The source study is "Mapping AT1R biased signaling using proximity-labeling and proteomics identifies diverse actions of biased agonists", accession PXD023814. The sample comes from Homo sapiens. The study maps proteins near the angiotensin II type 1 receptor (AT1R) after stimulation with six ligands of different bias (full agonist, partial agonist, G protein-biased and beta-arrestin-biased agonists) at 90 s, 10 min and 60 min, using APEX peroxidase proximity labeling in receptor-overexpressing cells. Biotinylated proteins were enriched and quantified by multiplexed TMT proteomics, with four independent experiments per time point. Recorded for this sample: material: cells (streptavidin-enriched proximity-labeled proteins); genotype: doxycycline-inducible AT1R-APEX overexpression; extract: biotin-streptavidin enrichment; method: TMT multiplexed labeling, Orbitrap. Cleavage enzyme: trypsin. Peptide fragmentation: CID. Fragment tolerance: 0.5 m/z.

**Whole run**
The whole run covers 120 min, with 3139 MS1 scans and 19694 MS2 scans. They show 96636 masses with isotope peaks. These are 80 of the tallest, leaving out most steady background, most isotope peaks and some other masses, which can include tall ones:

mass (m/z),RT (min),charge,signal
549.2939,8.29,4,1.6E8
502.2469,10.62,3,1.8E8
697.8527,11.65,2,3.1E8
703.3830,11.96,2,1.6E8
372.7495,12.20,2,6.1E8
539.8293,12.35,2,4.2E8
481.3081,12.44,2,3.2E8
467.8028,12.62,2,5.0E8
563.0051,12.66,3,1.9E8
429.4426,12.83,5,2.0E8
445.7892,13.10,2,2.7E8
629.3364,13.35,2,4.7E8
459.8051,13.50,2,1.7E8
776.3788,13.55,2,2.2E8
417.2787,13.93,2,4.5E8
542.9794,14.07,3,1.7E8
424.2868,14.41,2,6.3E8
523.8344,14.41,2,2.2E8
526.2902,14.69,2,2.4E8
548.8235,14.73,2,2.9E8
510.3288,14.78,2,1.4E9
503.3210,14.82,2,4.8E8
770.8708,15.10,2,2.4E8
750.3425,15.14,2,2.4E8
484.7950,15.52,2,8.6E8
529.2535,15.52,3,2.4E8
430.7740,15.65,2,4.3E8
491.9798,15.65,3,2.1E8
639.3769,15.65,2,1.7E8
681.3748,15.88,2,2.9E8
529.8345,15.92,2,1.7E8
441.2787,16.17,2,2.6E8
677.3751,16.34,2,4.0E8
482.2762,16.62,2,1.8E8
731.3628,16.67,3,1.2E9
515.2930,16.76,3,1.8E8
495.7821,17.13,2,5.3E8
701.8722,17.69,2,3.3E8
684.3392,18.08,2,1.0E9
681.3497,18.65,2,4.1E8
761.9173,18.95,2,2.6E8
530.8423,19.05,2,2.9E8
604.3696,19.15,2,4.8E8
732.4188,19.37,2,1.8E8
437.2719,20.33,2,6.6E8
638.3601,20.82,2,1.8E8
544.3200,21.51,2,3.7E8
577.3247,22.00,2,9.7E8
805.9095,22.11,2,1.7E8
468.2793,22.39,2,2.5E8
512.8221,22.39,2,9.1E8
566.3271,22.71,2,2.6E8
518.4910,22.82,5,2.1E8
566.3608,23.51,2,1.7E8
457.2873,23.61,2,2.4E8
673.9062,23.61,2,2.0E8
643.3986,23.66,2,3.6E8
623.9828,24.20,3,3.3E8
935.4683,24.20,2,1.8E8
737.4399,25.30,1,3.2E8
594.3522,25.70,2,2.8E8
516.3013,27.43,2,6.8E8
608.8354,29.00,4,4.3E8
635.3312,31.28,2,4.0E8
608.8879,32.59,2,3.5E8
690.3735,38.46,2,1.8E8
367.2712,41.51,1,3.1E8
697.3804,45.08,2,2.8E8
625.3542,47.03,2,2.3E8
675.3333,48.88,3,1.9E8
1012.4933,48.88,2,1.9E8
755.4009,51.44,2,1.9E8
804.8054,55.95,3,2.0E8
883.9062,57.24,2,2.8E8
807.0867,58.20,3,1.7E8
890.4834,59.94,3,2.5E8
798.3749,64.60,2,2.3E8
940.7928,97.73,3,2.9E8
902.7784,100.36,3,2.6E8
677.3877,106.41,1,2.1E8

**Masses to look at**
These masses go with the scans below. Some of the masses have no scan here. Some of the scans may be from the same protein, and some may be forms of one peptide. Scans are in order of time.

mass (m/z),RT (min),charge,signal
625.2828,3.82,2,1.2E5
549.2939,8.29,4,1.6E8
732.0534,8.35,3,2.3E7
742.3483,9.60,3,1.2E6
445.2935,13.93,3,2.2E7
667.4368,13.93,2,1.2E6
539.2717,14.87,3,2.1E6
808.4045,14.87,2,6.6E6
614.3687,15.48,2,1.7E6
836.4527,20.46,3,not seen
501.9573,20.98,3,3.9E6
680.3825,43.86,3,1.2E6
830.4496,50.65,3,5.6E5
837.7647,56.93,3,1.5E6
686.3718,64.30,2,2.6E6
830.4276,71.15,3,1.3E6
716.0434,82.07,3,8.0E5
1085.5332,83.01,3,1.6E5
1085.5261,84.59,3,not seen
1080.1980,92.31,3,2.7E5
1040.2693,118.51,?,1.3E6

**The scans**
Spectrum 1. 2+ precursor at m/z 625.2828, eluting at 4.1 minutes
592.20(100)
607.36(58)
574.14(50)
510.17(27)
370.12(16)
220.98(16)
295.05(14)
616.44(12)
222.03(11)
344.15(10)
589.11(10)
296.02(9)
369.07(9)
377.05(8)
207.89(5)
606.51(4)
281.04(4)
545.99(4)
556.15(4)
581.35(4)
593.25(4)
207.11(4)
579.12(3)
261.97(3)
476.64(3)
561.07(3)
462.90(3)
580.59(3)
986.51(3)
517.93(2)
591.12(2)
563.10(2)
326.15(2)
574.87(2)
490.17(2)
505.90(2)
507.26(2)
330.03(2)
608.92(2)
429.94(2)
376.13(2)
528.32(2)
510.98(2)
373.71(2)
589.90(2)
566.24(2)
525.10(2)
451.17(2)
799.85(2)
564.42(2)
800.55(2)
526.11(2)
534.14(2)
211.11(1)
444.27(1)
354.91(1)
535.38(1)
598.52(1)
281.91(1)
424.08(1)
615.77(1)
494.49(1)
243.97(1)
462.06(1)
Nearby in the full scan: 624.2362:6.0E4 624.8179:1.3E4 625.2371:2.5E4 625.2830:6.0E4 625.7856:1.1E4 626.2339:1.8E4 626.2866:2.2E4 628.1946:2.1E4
Suggested sequence: no peptide assigned

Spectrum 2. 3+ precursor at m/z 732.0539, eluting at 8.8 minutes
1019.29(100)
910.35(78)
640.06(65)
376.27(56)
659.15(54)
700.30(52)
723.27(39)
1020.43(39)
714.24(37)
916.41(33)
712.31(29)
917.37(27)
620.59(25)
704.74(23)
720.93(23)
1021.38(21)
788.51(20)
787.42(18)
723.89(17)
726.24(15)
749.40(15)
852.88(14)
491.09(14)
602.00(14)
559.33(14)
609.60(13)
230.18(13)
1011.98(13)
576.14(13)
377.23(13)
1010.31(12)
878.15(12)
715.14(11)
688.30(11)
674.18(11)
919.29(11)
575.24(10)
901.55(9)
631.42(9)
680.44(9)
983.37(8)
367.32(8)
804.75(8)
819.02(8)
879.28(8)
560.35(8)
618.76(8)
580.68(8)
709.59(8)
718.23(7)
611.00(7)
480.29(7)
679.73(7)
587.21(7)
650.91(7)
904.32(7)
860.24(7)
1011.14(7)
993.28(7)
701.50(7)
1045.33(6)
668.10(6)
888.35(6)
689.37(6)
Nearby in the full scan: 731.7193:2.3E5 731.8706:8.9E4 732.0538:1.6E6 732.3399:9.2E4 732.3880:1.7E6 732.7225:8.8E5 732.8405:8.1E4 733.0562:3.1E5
Suggested sequence: [+229.1629]-K[+229.1629]AEEERDEEEDK[+229.1629], 99%
From: Band 4.1-like protein 3 (EPB41L3, Q9Y2J2)
Peak labels: 910.35 [b11 2+] | 640.06 [y8 2+] | 376.27 [y1] | 659.15 [b7 2+] | 723.27 [b8 2+] | 714.24 [b8-H2O 2+] | 916.41 [b4] | 704.74 [y9 2+] | 787.42 [b3] | 726.24 [p-H2O 3+] | 749.40 [y4] | 852.88 [b10 2+] | 491.09 [y2] | 559.33 [a1] | 377.23 [y1 iso1] | 878.15 [y5] | 575.24 [y7 2+] | 879.28 [y5 iso1] | 587.21 [b1] | 993.28 [y6]

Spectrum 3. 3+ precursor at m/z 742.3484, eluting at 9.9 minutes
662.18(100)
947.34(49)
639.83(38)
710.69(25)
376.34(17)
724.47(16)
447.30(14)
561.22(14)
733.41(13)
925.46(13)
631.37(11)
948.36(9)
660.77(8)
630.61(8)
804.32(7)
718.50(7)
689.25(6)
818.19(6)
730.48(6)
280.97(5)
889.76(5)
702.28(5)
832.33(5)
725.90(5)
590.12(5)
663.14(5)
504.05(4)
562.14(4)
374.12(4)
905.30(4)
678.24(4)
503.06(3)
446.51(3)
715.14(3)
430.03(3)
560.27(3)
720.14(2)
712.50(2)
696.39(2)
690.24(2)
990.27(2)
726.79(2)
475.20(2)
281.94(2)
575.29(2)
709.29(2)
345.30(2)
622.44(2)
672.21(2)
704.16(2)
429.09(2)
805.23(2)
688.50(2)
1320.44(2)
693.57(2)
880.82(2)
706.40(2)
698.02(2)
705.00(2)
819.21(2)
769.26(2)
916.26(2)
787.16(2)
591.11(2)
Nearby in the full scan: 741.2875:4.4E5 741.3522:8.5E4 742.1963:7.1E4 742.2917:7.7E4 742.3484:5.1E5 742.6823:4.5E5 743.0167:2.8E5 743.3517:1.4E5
Suggested sequence: [+229.1629]-SEENEEPM[+15.9949]ETDQNAK[+229.1629], 99%
From: Heat shock 70 kDa protein 4 (HSPA4, P34932)
Peak labels: 947.34 [b6] | 639.83 [y9 2+] | 376.34 [y1] | 447.30 [y2] | 561.22 [y3] | 925.46 [b14 2+] | 948.36 [b6 iso1] | 660.77 [b9 2+] | 804.32 [y5] | 818.19 [b5] | 889.76 [b13 2+] | 702.28 [b10-H2O 2+] | 562.14 [y3 iso1] | 905.30 [y6] | 575.29 [b3] | 805.23 [y5 iso1] | 1320.44 [b9] | 819.21 [b5 iso1]

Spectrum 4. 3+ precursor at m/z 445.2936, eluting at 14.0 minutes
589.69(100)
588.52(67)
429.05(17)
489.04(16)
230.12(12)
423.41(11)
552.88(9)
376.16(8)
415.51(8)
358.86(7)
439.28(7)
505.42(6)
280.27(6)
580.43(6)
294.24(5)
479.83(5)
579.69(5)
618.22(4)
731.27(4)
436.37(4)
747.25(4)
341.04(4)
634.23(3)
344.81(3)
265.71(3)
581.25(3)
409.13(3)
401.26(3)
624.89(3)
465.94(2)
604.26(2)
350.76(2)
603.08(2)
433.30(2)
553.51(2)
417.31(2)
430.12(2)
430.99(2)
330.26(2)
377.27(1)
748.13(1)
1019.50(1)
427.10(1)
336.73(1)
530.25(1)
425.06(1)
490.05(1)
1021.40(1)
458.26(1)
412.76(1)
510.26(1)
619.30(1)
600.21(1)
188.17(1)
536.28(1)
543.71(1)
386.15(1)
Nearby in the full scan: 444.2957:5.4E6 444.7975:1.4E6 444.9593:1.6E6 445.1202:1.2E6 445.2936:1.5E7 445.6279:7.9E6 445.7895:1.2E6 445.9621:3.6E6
Suggested sequence: [+229.1629]-FQIQVIK[+229.1629], 95%
From: Spectrin beta chain, non-erythrocytic 4 (SPTBN4, Q9H254)
Peak labels: 588.52 [y3] | 489.04 [y2] | 423.41 [b5 2+] | 376.16 [y1] | 415.51 [y5 2+] | 358.86 [y4 2+] | 439.28 [p-H2O 3+] | 618.22 [b3] | 490.05 [y2 iso1] | 619.30 [b3 iso1]

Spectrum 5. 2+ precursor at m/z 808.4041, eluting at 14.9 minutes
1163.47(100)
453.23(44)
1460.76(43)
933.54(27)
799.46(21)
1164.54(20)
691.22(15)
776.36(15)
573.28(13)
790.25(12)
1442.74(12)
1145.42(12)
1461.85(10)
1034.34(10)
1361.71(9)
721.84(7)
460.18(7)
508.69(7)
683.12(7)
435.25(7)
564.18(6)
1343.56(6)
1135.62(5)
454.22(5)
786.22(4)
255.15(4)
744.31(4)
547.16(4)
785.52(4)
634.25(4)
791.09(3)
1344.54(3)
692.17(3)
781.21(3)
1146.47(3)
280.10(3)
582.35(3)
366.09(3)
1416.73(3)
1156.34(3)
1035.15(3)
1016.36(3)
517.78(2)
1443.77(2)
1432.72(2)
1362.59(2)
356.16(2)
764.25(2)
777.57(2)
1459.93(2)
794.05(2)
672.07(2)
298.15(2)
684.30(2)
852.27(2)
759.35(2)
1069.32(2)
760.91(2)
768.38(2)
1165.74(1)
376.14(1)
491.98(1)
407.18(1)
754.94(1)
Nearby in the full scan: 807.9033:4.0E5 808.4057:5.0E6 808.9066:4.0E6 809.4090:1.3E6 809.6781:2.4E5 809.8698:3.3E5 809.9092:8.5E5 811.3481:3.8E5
Suggested sequence: [+229.1629]-TESSGIETEPTVH, 99%
From: Band 4.1-like protein 3 (EPB41L3, Q9Y2J2)
Peak labels: 1163.47 [b9] | 453.23 [y4] | 1460.76 [b12] | 933.54 [b7] | 799.46 [p-H2O 2+] | 1164.54 [b9 iso1] | 691.22 [b5] | 776.36 [a6] | 1442.74 [b12-H2O] | 1145.42 [b9-H2O] | 1461.85 [b12 iso1] | 1034.34 [b8] | 1361.71 [b11] | 460.18 [b2] | 683.12 [y6] | 435.25 [y4-H2O] | 564.18 [y5-H2O] | 1343.56 [b11-H2O] | 454.22 [y4 iso1] | 786.22 [b6-H2O] | 255.15 [y2] | 547.16 [b3] | 634.25 [b4] | 1344.54 [b11-H2O iso1] | 692.17 [b5 iso1] | 1146.47 [b9-H2O iso1] | 582.35 [y5] | 1156.34 [y11] | 1035.15 [b8 iso1] | 1016.36 [b8-H2O] | 1443.77 [b12-H2O iso1] | 1432.72 [a12] | 1362.59 [b11 iso1] | 356.16 [y3] | 684.30 [y6 iso1]

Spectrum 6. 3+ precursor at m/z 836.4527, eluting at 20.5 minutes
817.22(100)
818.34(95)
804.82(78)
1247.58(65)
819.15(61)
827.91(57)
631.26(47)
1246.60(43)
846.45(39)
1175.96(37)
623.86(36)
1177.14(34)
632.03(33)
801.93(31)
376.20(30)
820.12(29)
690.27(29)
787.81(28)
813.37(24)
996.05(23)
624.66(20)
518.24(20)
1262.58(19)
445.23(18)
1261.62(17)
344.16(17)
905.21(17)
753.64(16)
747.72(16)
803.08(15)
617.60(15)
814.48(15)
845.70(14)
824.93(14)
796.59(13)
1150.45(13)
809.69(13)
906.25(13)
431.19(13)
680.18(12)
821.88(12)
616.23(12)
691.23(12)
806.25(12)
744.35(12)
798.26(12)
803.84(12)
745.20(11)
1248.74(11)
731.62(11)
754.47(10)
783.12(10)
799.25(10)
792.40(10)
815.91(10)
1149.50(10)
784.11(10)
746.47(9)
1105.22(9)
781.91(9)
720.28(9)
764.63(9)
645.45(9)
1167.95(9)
Suggested sequence: [+229.1629]-NSSPSDSK[+229.1629]PPFSQGQEK[+229.1629], 99%
From: Ubiquitin carboxyl-terminal hydrolase 54 (USP54, Q70EL1)
Peak labels: 817.22 [b6] | 631.26 [b8 2+] | 1246.60 [y9] | 846.45 [y11 2+] | 623.86 [y9 2+] | 801.93 [b11 2+] | 376.20 [y1] | 690.27 [y4] | 518.24 [b3] | 1261.62 [b8] | 344.16 [b1] | 431.19 [b2] | 616.23 [y3-NH3] | 691.23 [y4 iso1] | 1149.50 [y8]

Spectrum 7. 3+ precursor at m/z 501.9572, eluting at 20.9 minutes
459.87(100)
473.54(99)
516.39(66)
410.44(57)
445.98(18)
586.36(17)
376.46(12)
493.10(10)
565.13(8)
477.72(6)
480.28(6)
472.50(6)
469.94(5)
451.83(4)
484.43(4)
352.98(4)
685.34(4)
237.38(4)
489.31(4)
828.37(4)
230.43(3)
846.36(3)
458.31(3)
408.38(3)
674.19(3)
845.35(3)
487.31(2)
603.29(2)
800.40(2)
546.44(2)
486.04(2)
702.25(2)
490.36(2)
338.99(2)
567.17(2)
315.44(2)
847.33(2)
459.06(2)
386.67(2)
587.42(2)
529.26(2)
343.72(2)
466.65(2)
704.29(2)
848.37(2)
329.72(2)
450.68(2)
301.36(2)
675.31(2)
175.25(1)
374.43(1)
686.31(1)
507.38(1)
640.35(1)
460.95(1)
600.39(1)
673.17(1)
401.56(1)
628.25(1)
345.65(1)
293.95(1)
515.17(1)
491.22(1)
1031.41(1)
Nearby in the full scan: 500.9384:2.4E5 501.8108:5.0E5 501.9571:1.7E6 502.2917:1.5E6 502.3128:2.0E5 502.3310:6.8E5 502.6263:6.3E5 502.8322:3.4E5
Suggested sequence: [+229.1629]-SYSHDVLPK[+229.1629], 99%
From: GRB2-associated-binding protein 1 (GAB1, Q13480)
Peak labels: 459.87 [b6 2+] | 473.54 [y2] | 516.39 [b7 2+] | 410.44 [b5 2+] | 586.36 [y3] | 376.46 [y1] | 565.13 [b8 2+] | 480.28 [b2] | 352.98 [b4 2+] | 685.34 [y4] | 237.38 [y2 2+] | 800.40 [y5] | 587.42 [y3 iso1] | 686.31 [y4 iso1]

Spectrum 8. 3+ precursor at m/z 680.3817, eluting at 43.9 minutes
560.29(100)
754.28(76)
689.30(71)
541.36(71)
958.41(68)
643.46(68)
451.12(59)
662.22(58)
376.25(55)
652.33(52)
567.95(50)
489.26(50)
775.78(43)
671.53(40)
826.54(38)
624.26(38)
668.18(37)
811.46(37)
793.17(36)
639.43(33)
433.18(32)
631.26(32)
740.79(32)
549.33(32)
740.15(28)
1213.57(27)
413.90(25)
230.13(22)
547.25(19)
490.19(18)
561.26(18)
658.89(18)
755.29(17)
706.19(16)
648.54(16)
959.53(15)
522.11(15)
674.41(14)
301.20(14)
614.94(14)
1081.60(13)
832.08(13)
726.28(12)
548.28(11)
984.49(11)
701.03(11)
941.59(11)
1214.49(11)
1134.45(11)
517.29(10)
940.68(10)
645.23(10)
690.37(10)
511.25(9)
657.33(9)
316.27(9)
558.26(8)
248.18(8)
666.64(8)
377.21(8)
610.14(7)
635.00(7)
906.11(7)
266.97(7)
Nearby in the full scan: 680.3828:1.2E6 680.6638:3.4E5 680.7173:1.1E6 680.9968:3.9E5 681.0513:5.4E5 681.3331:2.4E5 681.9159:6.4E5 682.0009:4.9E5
Suggested sequence: [+229.1629]-GPALAN[+0.9840]GFPSAHEALK[+229.1629], 99%
From: Proline and serine-rich protein 2 (PROSER2, Q86WR7)
Peak labels: 560.29 [y3] | 754.28 [b6] | 689.30 [y4] | 541.36 [y8 2+] | 958.41 [b8] | 643.46 [y10 2+] | 376.25 [y1] | 489.26 [y2] | 775.78 [b14 2+] | 826.54 [y5] | 811.46 [b7] | 793.17 [y13 2+] | 639.43 [b5] | 740.79 [b13 2+] | 1213.57 [b11] | 413.90 [y5 2+] | 490.19 [y2 iso1] | 561.26 [y3 iso1] | 755.29 [b6 iso1] | 959.53 [b8 iso1] | 674.41 [p-H2O 3+] | 614.94 [y9 2+] | 1081.60 [y8] | 984.49 [y7] | 701.03 [y11 2+] | 1214.49 [b11 iso1] | 690.37 [y4 iso1] | 377.21 [y1 iso1]

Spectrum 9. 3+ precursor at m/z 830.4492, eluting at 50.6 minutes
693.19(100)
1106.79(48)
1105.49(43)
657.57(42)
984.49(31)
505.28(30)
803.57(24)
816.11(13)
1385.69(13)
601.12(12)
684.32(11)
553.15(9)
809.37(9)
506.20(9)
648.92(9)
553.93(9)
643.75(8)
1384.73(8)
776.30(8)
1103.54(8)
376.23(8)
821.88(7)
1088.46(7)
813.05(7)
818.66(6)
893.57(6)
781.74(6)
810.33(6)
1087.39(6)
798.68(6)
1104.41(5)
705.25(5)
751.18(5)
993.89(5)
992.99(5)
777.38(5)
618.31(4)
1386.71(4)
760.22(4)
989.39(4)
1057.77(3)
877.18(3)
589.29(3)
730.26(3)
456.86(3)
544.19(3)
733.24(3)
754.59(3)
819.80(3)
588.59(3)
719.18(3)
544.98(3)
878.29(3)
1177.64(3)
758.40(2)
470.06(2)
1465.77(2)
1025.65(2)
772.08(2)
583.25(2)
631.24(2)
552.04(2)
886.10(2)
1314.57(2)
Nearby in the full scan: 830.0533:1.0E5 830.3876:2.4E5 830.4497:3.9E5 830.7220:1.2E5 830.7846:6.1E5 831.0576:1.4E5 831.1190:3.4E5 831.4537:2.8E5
Suggested sequence: [+229.1629]-VSSQETQGGPLAPMTGTIEK[+229.1629], 99%
From: Methylcrotonoyl-CoA carboxylase subunit alpha, mitochondrial (MCCC1, Q96RQ3)
Peak labels: 693.19 [b12 2+] | 1105.49 [y8] | 657.57 [b11 2+] | 984.49 [b18-H2O 2+] | 505.28 [y2] | 601.12 [b10 2+] | 684.32 [b12-H2O 2+ or b12-NH3 2+] | 553.15 [y8 2+] | 506.20 [y2 iso1] | 1384.73 [b12] | 1103.54 [b9] | 376.23 [y1] | 1104.41 [b9 iso1] | 993.89 [y17 2+] | 992.99 [b18 2+] | 618.31 [y3] | 989.39 [b7] | 758.40 [y5-H2O] | 631.24 [b4] | 886.10 [b16 2+]

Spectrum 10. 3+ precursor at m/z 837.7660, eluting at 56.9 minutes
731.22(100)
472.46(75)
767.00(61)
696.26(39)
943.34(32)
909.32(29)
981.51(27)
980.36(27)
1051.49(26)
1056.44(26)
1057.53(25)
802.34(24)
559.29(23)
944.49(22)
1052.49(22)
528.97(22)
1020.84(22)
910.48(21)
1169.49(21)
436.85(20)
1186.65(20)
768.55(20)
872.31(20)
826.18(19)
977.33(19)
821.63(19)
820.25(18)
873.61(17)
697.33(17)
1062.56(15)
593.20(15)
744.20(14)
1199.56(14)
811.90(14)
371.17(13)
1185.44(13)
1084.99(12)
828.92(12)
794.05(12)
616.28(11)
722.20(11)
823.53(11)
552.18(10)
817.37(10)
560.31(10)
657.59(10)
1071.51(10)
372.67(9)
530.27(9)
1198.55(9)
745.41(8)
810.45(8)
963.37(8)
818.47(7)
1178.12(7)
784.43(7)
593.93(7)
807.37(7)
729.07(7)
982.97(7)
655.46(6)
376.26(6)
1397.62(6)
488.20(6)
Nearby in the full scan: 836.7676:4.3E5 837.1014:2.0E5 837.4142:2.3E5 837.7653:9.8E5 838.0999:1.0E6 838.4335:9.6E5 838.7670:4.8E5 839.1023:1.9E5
Suggested sequence: [+229.1629]-EEQQQALEQFAAAAAHSTPVR, 99%
From: Band 4.1-like protein 3 (EPB41L3, Q9Y2J2)
Peak labels: 731.22 [b10 2+] | 696.26 [y6] | 943.34 [b6] | 909.32 [y9] | 980.36 [y10] | 1051.49 [y11] | 1056.44 [b7] | 802.34 [b12 2+] | 559.29 [y5] | 944.49 [b6 iso1] | 1052.49 [y11 iso1] | 910.48 [y9 iso1] | 1169.49 [b20 2+] | 872.31 [b5] | 977.33 [b16 2+] | 820.25 [y16 2+ or y8-H2O] | 697.33 [y6 iso1] | 744.20 [b4] | 371.17 [y3] | 1185.44 [b8] | 616.28 [b3] | 560.31 [y5 iso1] | 1071.51 [b18 2+] | 1198.55 [y12] | 963.37 [y10-NH3] | 488.20 [b2]

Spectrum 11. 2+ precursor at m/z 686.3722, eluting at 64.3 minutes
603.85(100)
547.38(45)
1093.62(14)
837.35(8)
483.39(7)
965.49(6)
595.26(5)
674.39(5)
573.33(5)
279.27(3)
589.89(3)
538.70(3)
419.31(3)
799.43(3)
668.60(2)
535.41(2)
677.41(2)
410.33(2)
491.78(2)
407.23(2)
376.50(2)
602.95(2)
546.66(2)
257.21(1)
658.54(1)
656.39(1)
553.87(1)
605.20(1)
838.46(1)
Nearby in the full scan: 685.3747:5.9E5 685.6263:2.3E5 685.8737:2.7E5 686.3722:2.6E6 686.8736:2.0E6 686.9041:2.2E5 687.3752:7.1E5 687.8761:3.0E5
Suggested sequence: [+229.1629]-TLETYQQLF, 99%
From: Ras GTPase-activating-like protein IQGAP2 (IQGAP2, Q13576)
Peak labels: 1093.62 [b7] | 837.35 [b5] | 965.49 [b6] | 674.39 [b4] | 573.33 [b3] | 279.27 [y2] | 799.43 [y6] | 535.41 [y4] | 677.41 [p-H2O 2+] | 407.23 [y3] | 656.39 [b4-H2O] | 838.46 [b5 iso1]

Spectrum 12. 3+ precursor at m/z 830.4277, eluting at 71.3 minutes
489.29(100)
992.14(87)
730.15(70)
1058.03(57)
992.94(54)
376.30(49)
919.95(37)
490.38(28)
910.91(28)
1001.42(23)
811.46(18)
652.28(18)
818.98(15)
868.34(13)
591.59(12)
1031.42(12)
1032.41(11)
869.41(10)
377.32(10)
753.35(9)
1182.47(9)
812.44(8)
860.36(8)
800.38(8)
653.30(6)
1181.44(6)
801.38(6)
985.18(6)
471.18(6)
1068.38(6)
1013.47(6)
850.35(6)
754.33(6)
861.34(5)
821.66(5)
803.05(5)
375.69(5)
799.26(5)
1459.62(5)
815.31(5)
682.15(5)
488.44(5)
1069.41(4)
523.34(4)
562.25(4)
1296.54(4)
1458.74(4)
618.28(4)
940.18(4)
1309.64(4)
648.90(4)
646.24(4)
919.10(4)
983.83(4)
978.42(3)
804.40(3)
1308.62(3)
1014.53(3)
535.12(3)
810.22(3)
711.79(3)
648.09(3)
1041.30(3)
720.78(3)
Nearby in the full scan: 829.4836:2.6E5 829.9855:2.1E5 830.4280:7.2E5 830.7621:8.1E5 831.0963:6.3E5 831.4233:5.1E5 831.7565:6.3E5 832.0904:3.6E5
Suggested sequence: [+229.1629]-AAFYEEQINYYDTYIK[+229.1629], 99%
From: Ras GTPase-activating-like protein IQGAP2 (IQGAP2, Q13576)
Peak labels: 489.29 [y2] | 992.14 [b14-H2O 2+] | 730.15 [b10 2+] | 376.30 [y1] | 490.38 [y2 iso1] | 910.91 [b13-NH3 2+ or b13-H2O 2+] | 1001.42 [b14 2+] | 811.46 [b11 2+] | 652.28 [y3] | 868.34 [y5] | 591.59 [b8 2+] | 1031.42 [y6] | 377.32 [y1 iso1] | 753.35 [y4] | 653.30 [y3 iso1] | 1181.44 [b8] | 1068.38 [b7] | 1013.47 [y6-H2O] | 850.35 [y5-H2O] | 754.33 [y4 iso1] | 682.15 [b4] | 1069.41 [b7 iso1] | 1458.74 [b10] | 1308.62 [y8] | 1014.53 [y6-H2O iso1] | 720.78 [b10-H2O 2+]

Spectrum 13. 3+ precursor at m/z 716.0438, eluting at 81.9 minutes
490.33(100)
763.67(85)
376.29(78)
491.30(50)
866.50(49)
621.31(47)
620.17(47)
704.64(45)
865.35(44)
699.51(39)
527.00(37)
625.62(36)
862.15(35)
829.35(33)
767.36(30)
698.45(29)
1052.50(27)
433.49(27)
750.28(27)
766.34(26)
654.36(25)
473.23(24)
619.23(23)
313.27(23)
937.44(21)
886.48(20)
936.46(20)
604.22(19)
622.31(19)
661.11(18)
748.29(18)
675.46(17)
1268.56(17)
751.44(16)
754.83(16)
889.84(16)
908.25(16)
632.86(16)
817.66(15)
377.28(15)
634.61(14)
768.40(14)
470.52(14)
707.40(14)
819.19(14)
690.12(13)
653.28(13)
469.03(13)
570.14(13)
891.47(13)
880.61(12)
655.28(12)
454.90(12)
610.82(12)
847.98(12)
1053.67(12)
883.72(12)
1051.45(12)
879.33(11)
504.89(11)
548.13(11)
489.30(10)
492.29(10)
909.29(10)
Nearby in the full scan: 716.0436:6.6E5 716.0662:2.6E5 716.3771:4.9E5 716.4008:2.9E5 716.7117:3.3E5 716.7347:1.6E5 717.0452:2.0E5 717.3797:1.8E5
Suggested sequence: [+229.1629]-IFYLVADSEEEMNK[+229.1629], 99%
From: GRB2-associated-binding protein 1 (GAB1, Q13480)
Peak labels: 490.33 [y2 or b2] | 763.67 [b11 2+] | 376.29 [y1] | 621.31 [y3] | 865.35 [b5] | 625.62 [b9-H2O 2+ or a3] | 829.35 [y12 2+ or b12 2+] | 750.28 [y4] | 766.34 [b4] | 936.46 [b6] | 604.22 [y3-NH3] | 622.31 [y3 iso1] | 751.44 [y4 iso1] | 377.28 [y1 iso1] | 634.61 [b9 2+] | 653.28 [b3] | 570.14 [b8 2+] | 1051.45 [b7] | 879.33 [y5] | 504.89 [y6 2+] | 548.13 [y7 2+]

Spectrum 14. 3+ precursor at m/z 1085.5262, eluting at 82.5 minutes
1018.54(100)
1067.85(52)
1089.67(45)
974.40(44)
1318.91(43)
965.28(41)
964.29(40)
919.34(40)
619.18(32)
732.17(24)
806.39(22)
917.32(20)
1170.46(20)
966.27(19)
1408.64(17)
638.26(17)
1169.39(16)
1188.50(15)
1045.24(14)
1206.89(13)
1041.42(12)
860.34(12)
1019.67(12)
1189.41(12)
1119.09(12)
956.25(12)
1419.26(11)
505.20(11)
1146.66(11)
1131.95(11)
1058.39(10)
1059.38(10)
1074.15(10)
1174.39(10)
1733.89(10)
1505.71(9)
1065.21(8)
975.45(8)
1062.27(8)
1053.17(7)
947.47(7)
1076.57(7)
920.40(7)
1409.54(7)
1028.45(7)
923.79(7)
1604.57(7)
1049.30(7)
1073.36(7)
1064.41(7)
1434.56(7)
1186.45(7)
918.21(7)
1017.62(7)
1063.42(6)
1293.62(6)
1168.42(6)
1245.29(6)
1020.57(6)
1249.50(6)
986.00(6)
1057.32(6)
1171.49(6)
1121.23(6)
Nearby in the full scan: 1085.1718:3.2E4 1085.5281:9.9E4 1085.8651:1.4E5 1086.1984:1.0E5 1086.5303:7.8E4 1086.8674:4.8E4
Suggested sequence: [+229.1629]-YMNPAIVAPDGFDIIDM[+15.9949]TAGGQINSDQR, 99%
From: Ras GTPase-activating-like protein IQGAP2 (IQGAP2, Q13576)
Peak labels: 1018.54 [b7] | 1089.67 [b8] | 974.40 [y9] | 1318.91 [b23 2+] | 919.34 [b6] | 619.18 [y5] | 732.17 [y6] | 806.39 [b5] | 917.32 [y8] | 1408.64 [y13] | 638.26 [b3] | 1169.39 [b20 2+ or b9-NH3] | 1045.24 [y10] | 860.34 [y7] | 1019.67 [b7 iso1] | 1119.09 [y21 2+] | 956.25 [y9-H2O] | 1419.26 [b25 2+] | 505.20 [y4] | 1146.66 [y11] | 1131.95 [b19-H2O 2+] | 1733.89 [b14] | 1505.71 [b12] | 975.45 [y9 iso1] | 920.40 [b6 iso1] | 1409.54 [y13 iso1] | 1028.45 [y10-NH3] | 923.79 [b15 2+] | 1186.45 [b9] | 918.21 [y8 iso1] | 1293.62 [y12]

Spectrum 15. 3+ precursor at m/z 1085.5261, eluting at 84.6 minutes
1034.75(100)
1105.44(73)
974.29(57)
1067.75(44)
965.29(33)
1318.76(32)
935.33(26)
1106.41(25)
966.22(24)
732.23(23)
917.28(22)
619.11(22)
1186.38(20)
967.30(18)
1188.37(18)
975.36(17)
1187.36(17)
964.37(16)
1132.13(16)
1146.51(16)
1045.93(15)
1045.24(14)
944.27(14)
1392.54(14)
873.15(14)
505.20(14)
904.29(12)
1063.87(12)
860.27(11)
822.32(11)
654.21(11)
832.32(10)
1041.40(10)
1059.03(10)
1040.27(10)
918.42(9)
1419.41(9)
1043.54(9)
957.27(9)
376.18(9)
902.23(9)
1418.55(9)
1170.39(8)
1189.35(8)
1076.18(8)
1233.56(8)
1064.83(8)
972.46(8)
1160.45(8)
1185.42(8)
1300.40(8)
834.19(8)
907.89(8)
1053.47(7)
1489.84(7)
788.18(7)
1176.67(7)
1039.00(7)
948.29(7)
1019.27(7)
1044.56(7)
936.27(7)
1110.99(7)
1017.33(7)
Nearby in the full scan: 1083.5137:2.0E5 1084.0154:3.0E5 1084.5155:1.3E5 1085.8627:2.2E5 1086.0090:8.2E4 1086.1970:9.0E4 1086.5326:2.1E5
The same precursor as scan 14, but 2 min later. A modification may sit on another residue here, which would move the fragments between the two sites. The peaks in common include that scan's y4, y5, y6, y7, y8, y9, y10 and y11.
Suggested sequence: [+229.1629]-YM[+15.9949]NPAIVAPDGFDIIDMTAGGQINSDQR, 99%
From: Ras GTPase-activating-like protein IQGAP2 (IQGAP2, Q13576)
Peak labels: 1105.44 [b8 or b18 2+] | 974.29 [y9] | 1318.76 [b23 2+] | 935.33 [b6] | 732.23 [y6] | 917.28 [y8] | 619.11 [y5] | 975.36 [y9 iso1] | 1132.13 [b19-H2O 2+] | 1146.51 [y11] | 1045.93 [b17-H2O 2+] | 1045.24 [y10] | 1392.54 [y13] | 505.20 [y4] | 860.27 [y7] | 822.32 [b5] | 654.21 [b3] | 918.42 [y8 iso1] | 1419.41 [b25 2+] | 957.27 [y9-NH3] | 376.18 [b4 2+] | 1185.42 [b9-NH3] | 936.27 [b6 iso1] | 1110.99 [y21 2+] | 1017.33 [b7-NH3]

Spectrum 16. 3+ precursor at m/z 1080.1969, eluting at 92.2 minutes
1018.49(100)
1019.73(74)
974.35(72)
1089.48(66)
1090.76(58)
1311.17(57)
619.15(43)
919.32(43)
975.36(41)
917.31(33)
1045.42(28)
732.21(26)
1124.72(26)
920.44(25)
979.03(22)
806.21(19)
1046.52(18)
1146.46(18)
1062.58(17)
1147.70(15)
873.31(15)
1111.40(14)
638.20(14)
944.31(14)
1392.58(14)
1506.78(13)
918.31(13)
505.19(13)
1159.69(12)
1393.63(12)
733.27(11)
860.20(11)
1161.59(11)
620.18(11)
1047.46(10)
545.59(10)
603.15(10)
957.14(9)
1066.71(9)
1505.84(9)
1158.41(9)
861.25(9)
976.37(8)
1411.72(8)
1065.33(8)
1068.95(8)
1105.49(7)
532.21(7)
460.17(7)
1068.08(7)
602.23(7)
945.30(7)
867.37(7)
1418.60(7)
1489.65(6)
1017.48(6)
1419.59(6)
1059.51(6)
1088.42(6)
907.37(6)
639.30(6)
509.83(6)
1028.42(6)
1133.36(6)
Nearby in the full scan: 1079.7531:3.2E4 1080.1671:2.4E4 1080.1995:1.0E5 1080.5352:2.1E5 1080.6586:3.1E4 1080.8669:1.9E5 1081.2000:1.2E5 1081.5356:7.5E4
Relative to scan 15, the neutral mass is about 15.99 Da lighter. The peaks in common include that scan's y6, y7, y8, y9, y10, y11, y13 and y21 2+. Moved by the same mass: scan 15's b3 to 638.20, b5 to 806.21, b6 to 919.32.
Suggested sequence: [+229.1629]-YMNPAIVAPDGFDIIDMTAGGQINSDQR, 99%
From: Ras GTPase-activating-like protein IQGAP2 (IQGAP2, Q13576)
Peak labels: 1018.49 [b7] | 974.35 [y9] | 1089.48 [b8] | 619.15 [y5] | 919.32 [b6] | 975.36 [y9 iso1] | 917.31 [y8] | 1045.42 [y10] | 732.21 [y6] | 920.44 [b6 iso1] | 806.21 [b5] | 1046.52 [y10 iso1] | 1146.46 [y11] | 1111.40 [y21 2+] | 638.20 [b3] | 1392.58 [y13] | 918.31 [y8 iso1] | 505.19 [y4] | 1393.63 [y13 iso1] | 733.27 [y6 iso1] | 860.20 [y7] | 1161.59 [b20 2+] | 460.17 [b6 2+] | 602.23 [y5-NH3] | 1088.42 [b18-H2O 2+] | 1028.42 [y10-NH3]

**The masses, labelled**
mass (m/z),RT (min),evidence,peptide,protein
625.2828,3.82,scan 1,no label,-
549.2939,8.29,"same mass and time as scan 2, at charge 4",[+229.1629]-K[+229.1629]AEEERDEEEDK[+229.1629],EPB41L3
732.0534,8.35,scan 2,[+229.1629]-K[+229.1629]AEEERDEEEDK[+229.1629],EPB41L3
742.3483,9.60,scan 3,[+229.1629]-SEENEEPM[+15.9949]ETDQNAK[+229.1629],HSPA4
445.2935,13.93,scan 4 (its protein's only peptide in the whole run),[+229.1629]-FQIQVIK[+229.1629],SPTBN4 (rests on one peptide)
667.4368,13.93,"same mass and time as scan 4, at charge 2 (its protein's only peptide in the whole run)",[+229.1629]-FQIQVIK[+229.1629],SPTBN4 (rests on one peptide)
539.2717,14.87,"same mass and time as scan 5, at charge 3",[+229.1629]-TESSGIETEPTVH,EPB41L3
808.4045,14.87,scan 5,[+229.1629]-TESSGIETEPTVH,EPB41L3
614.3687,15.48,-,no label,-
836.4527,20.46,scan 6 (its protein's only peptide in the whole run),[+229.1629]-NSSPSDSK[+229.1629]PPFSQGQEK[+229.1629],USP54 (rests on one peptide)
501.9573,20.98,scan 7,[+229.1629]-SYSHDVLPK[+229.1629],GAB1
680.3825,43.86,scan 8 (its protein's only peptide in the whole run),[+229.1629]-GPALAN[+0.9840]GFPSAHEALK[+229.1629],PROSER2 (rests on one peptide)
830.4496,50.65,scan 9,[+229.1629]-VSSQETQGGPLAPMTGTIEK[+229.1629],MCCC1
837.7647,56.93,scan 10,[+229.1629]-EEQQQALEQFAAAAAHSTPVR,EPB41L3
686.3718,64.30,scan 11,[+229.1629]-TLETYQQLF,IQGAP2
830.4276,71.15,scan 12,[+229.1629]-AAFYEEQINYYDTYIK[+229.1629],IQGAP2
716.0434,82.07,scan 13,[+229.1629]-IFYLVADSEEEMNK[+229.1629],GAB1
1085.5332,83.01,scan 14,[+229.1629]-YMNPAIVAPDGFDIIDM[+15.9949]TAGGQINSDQR,IQGAP2
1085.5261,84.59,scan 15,[+229.1629]-YM[+15.9949]NPAIVAPDGFDIIDMTAGGQINSDQR,IQGAP2
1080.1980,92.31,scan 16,[+229.1629]-YMNPAIVAPDGFDIIDMTAGGQINSDQR,IQGAP2
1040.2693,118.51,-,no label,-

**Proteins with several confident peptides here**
- Scans 2, 5 and 10: 3 peptides of Band 4.1-like protein 3 (EPB41L3, Q9Y2J2). These scans cover residues 39-59, 473-484 and 830-842 of its 1087 residues.
- Scans 7 and 13: 2 peptides of GRB2-associated-binding protein 1 (GAB1, Q13480). These scans cover residues 93-106 and 264-272 of its 694 residues.
- Scans 11, 12, 14, 15 and 16: 3 peptides of Ras GTPase-activating-like protein IQGAP2 (IQGAP2, Q13576). These scans cover residues 881-889, 1108-1135 and 1432-1447 of its 1575 residues.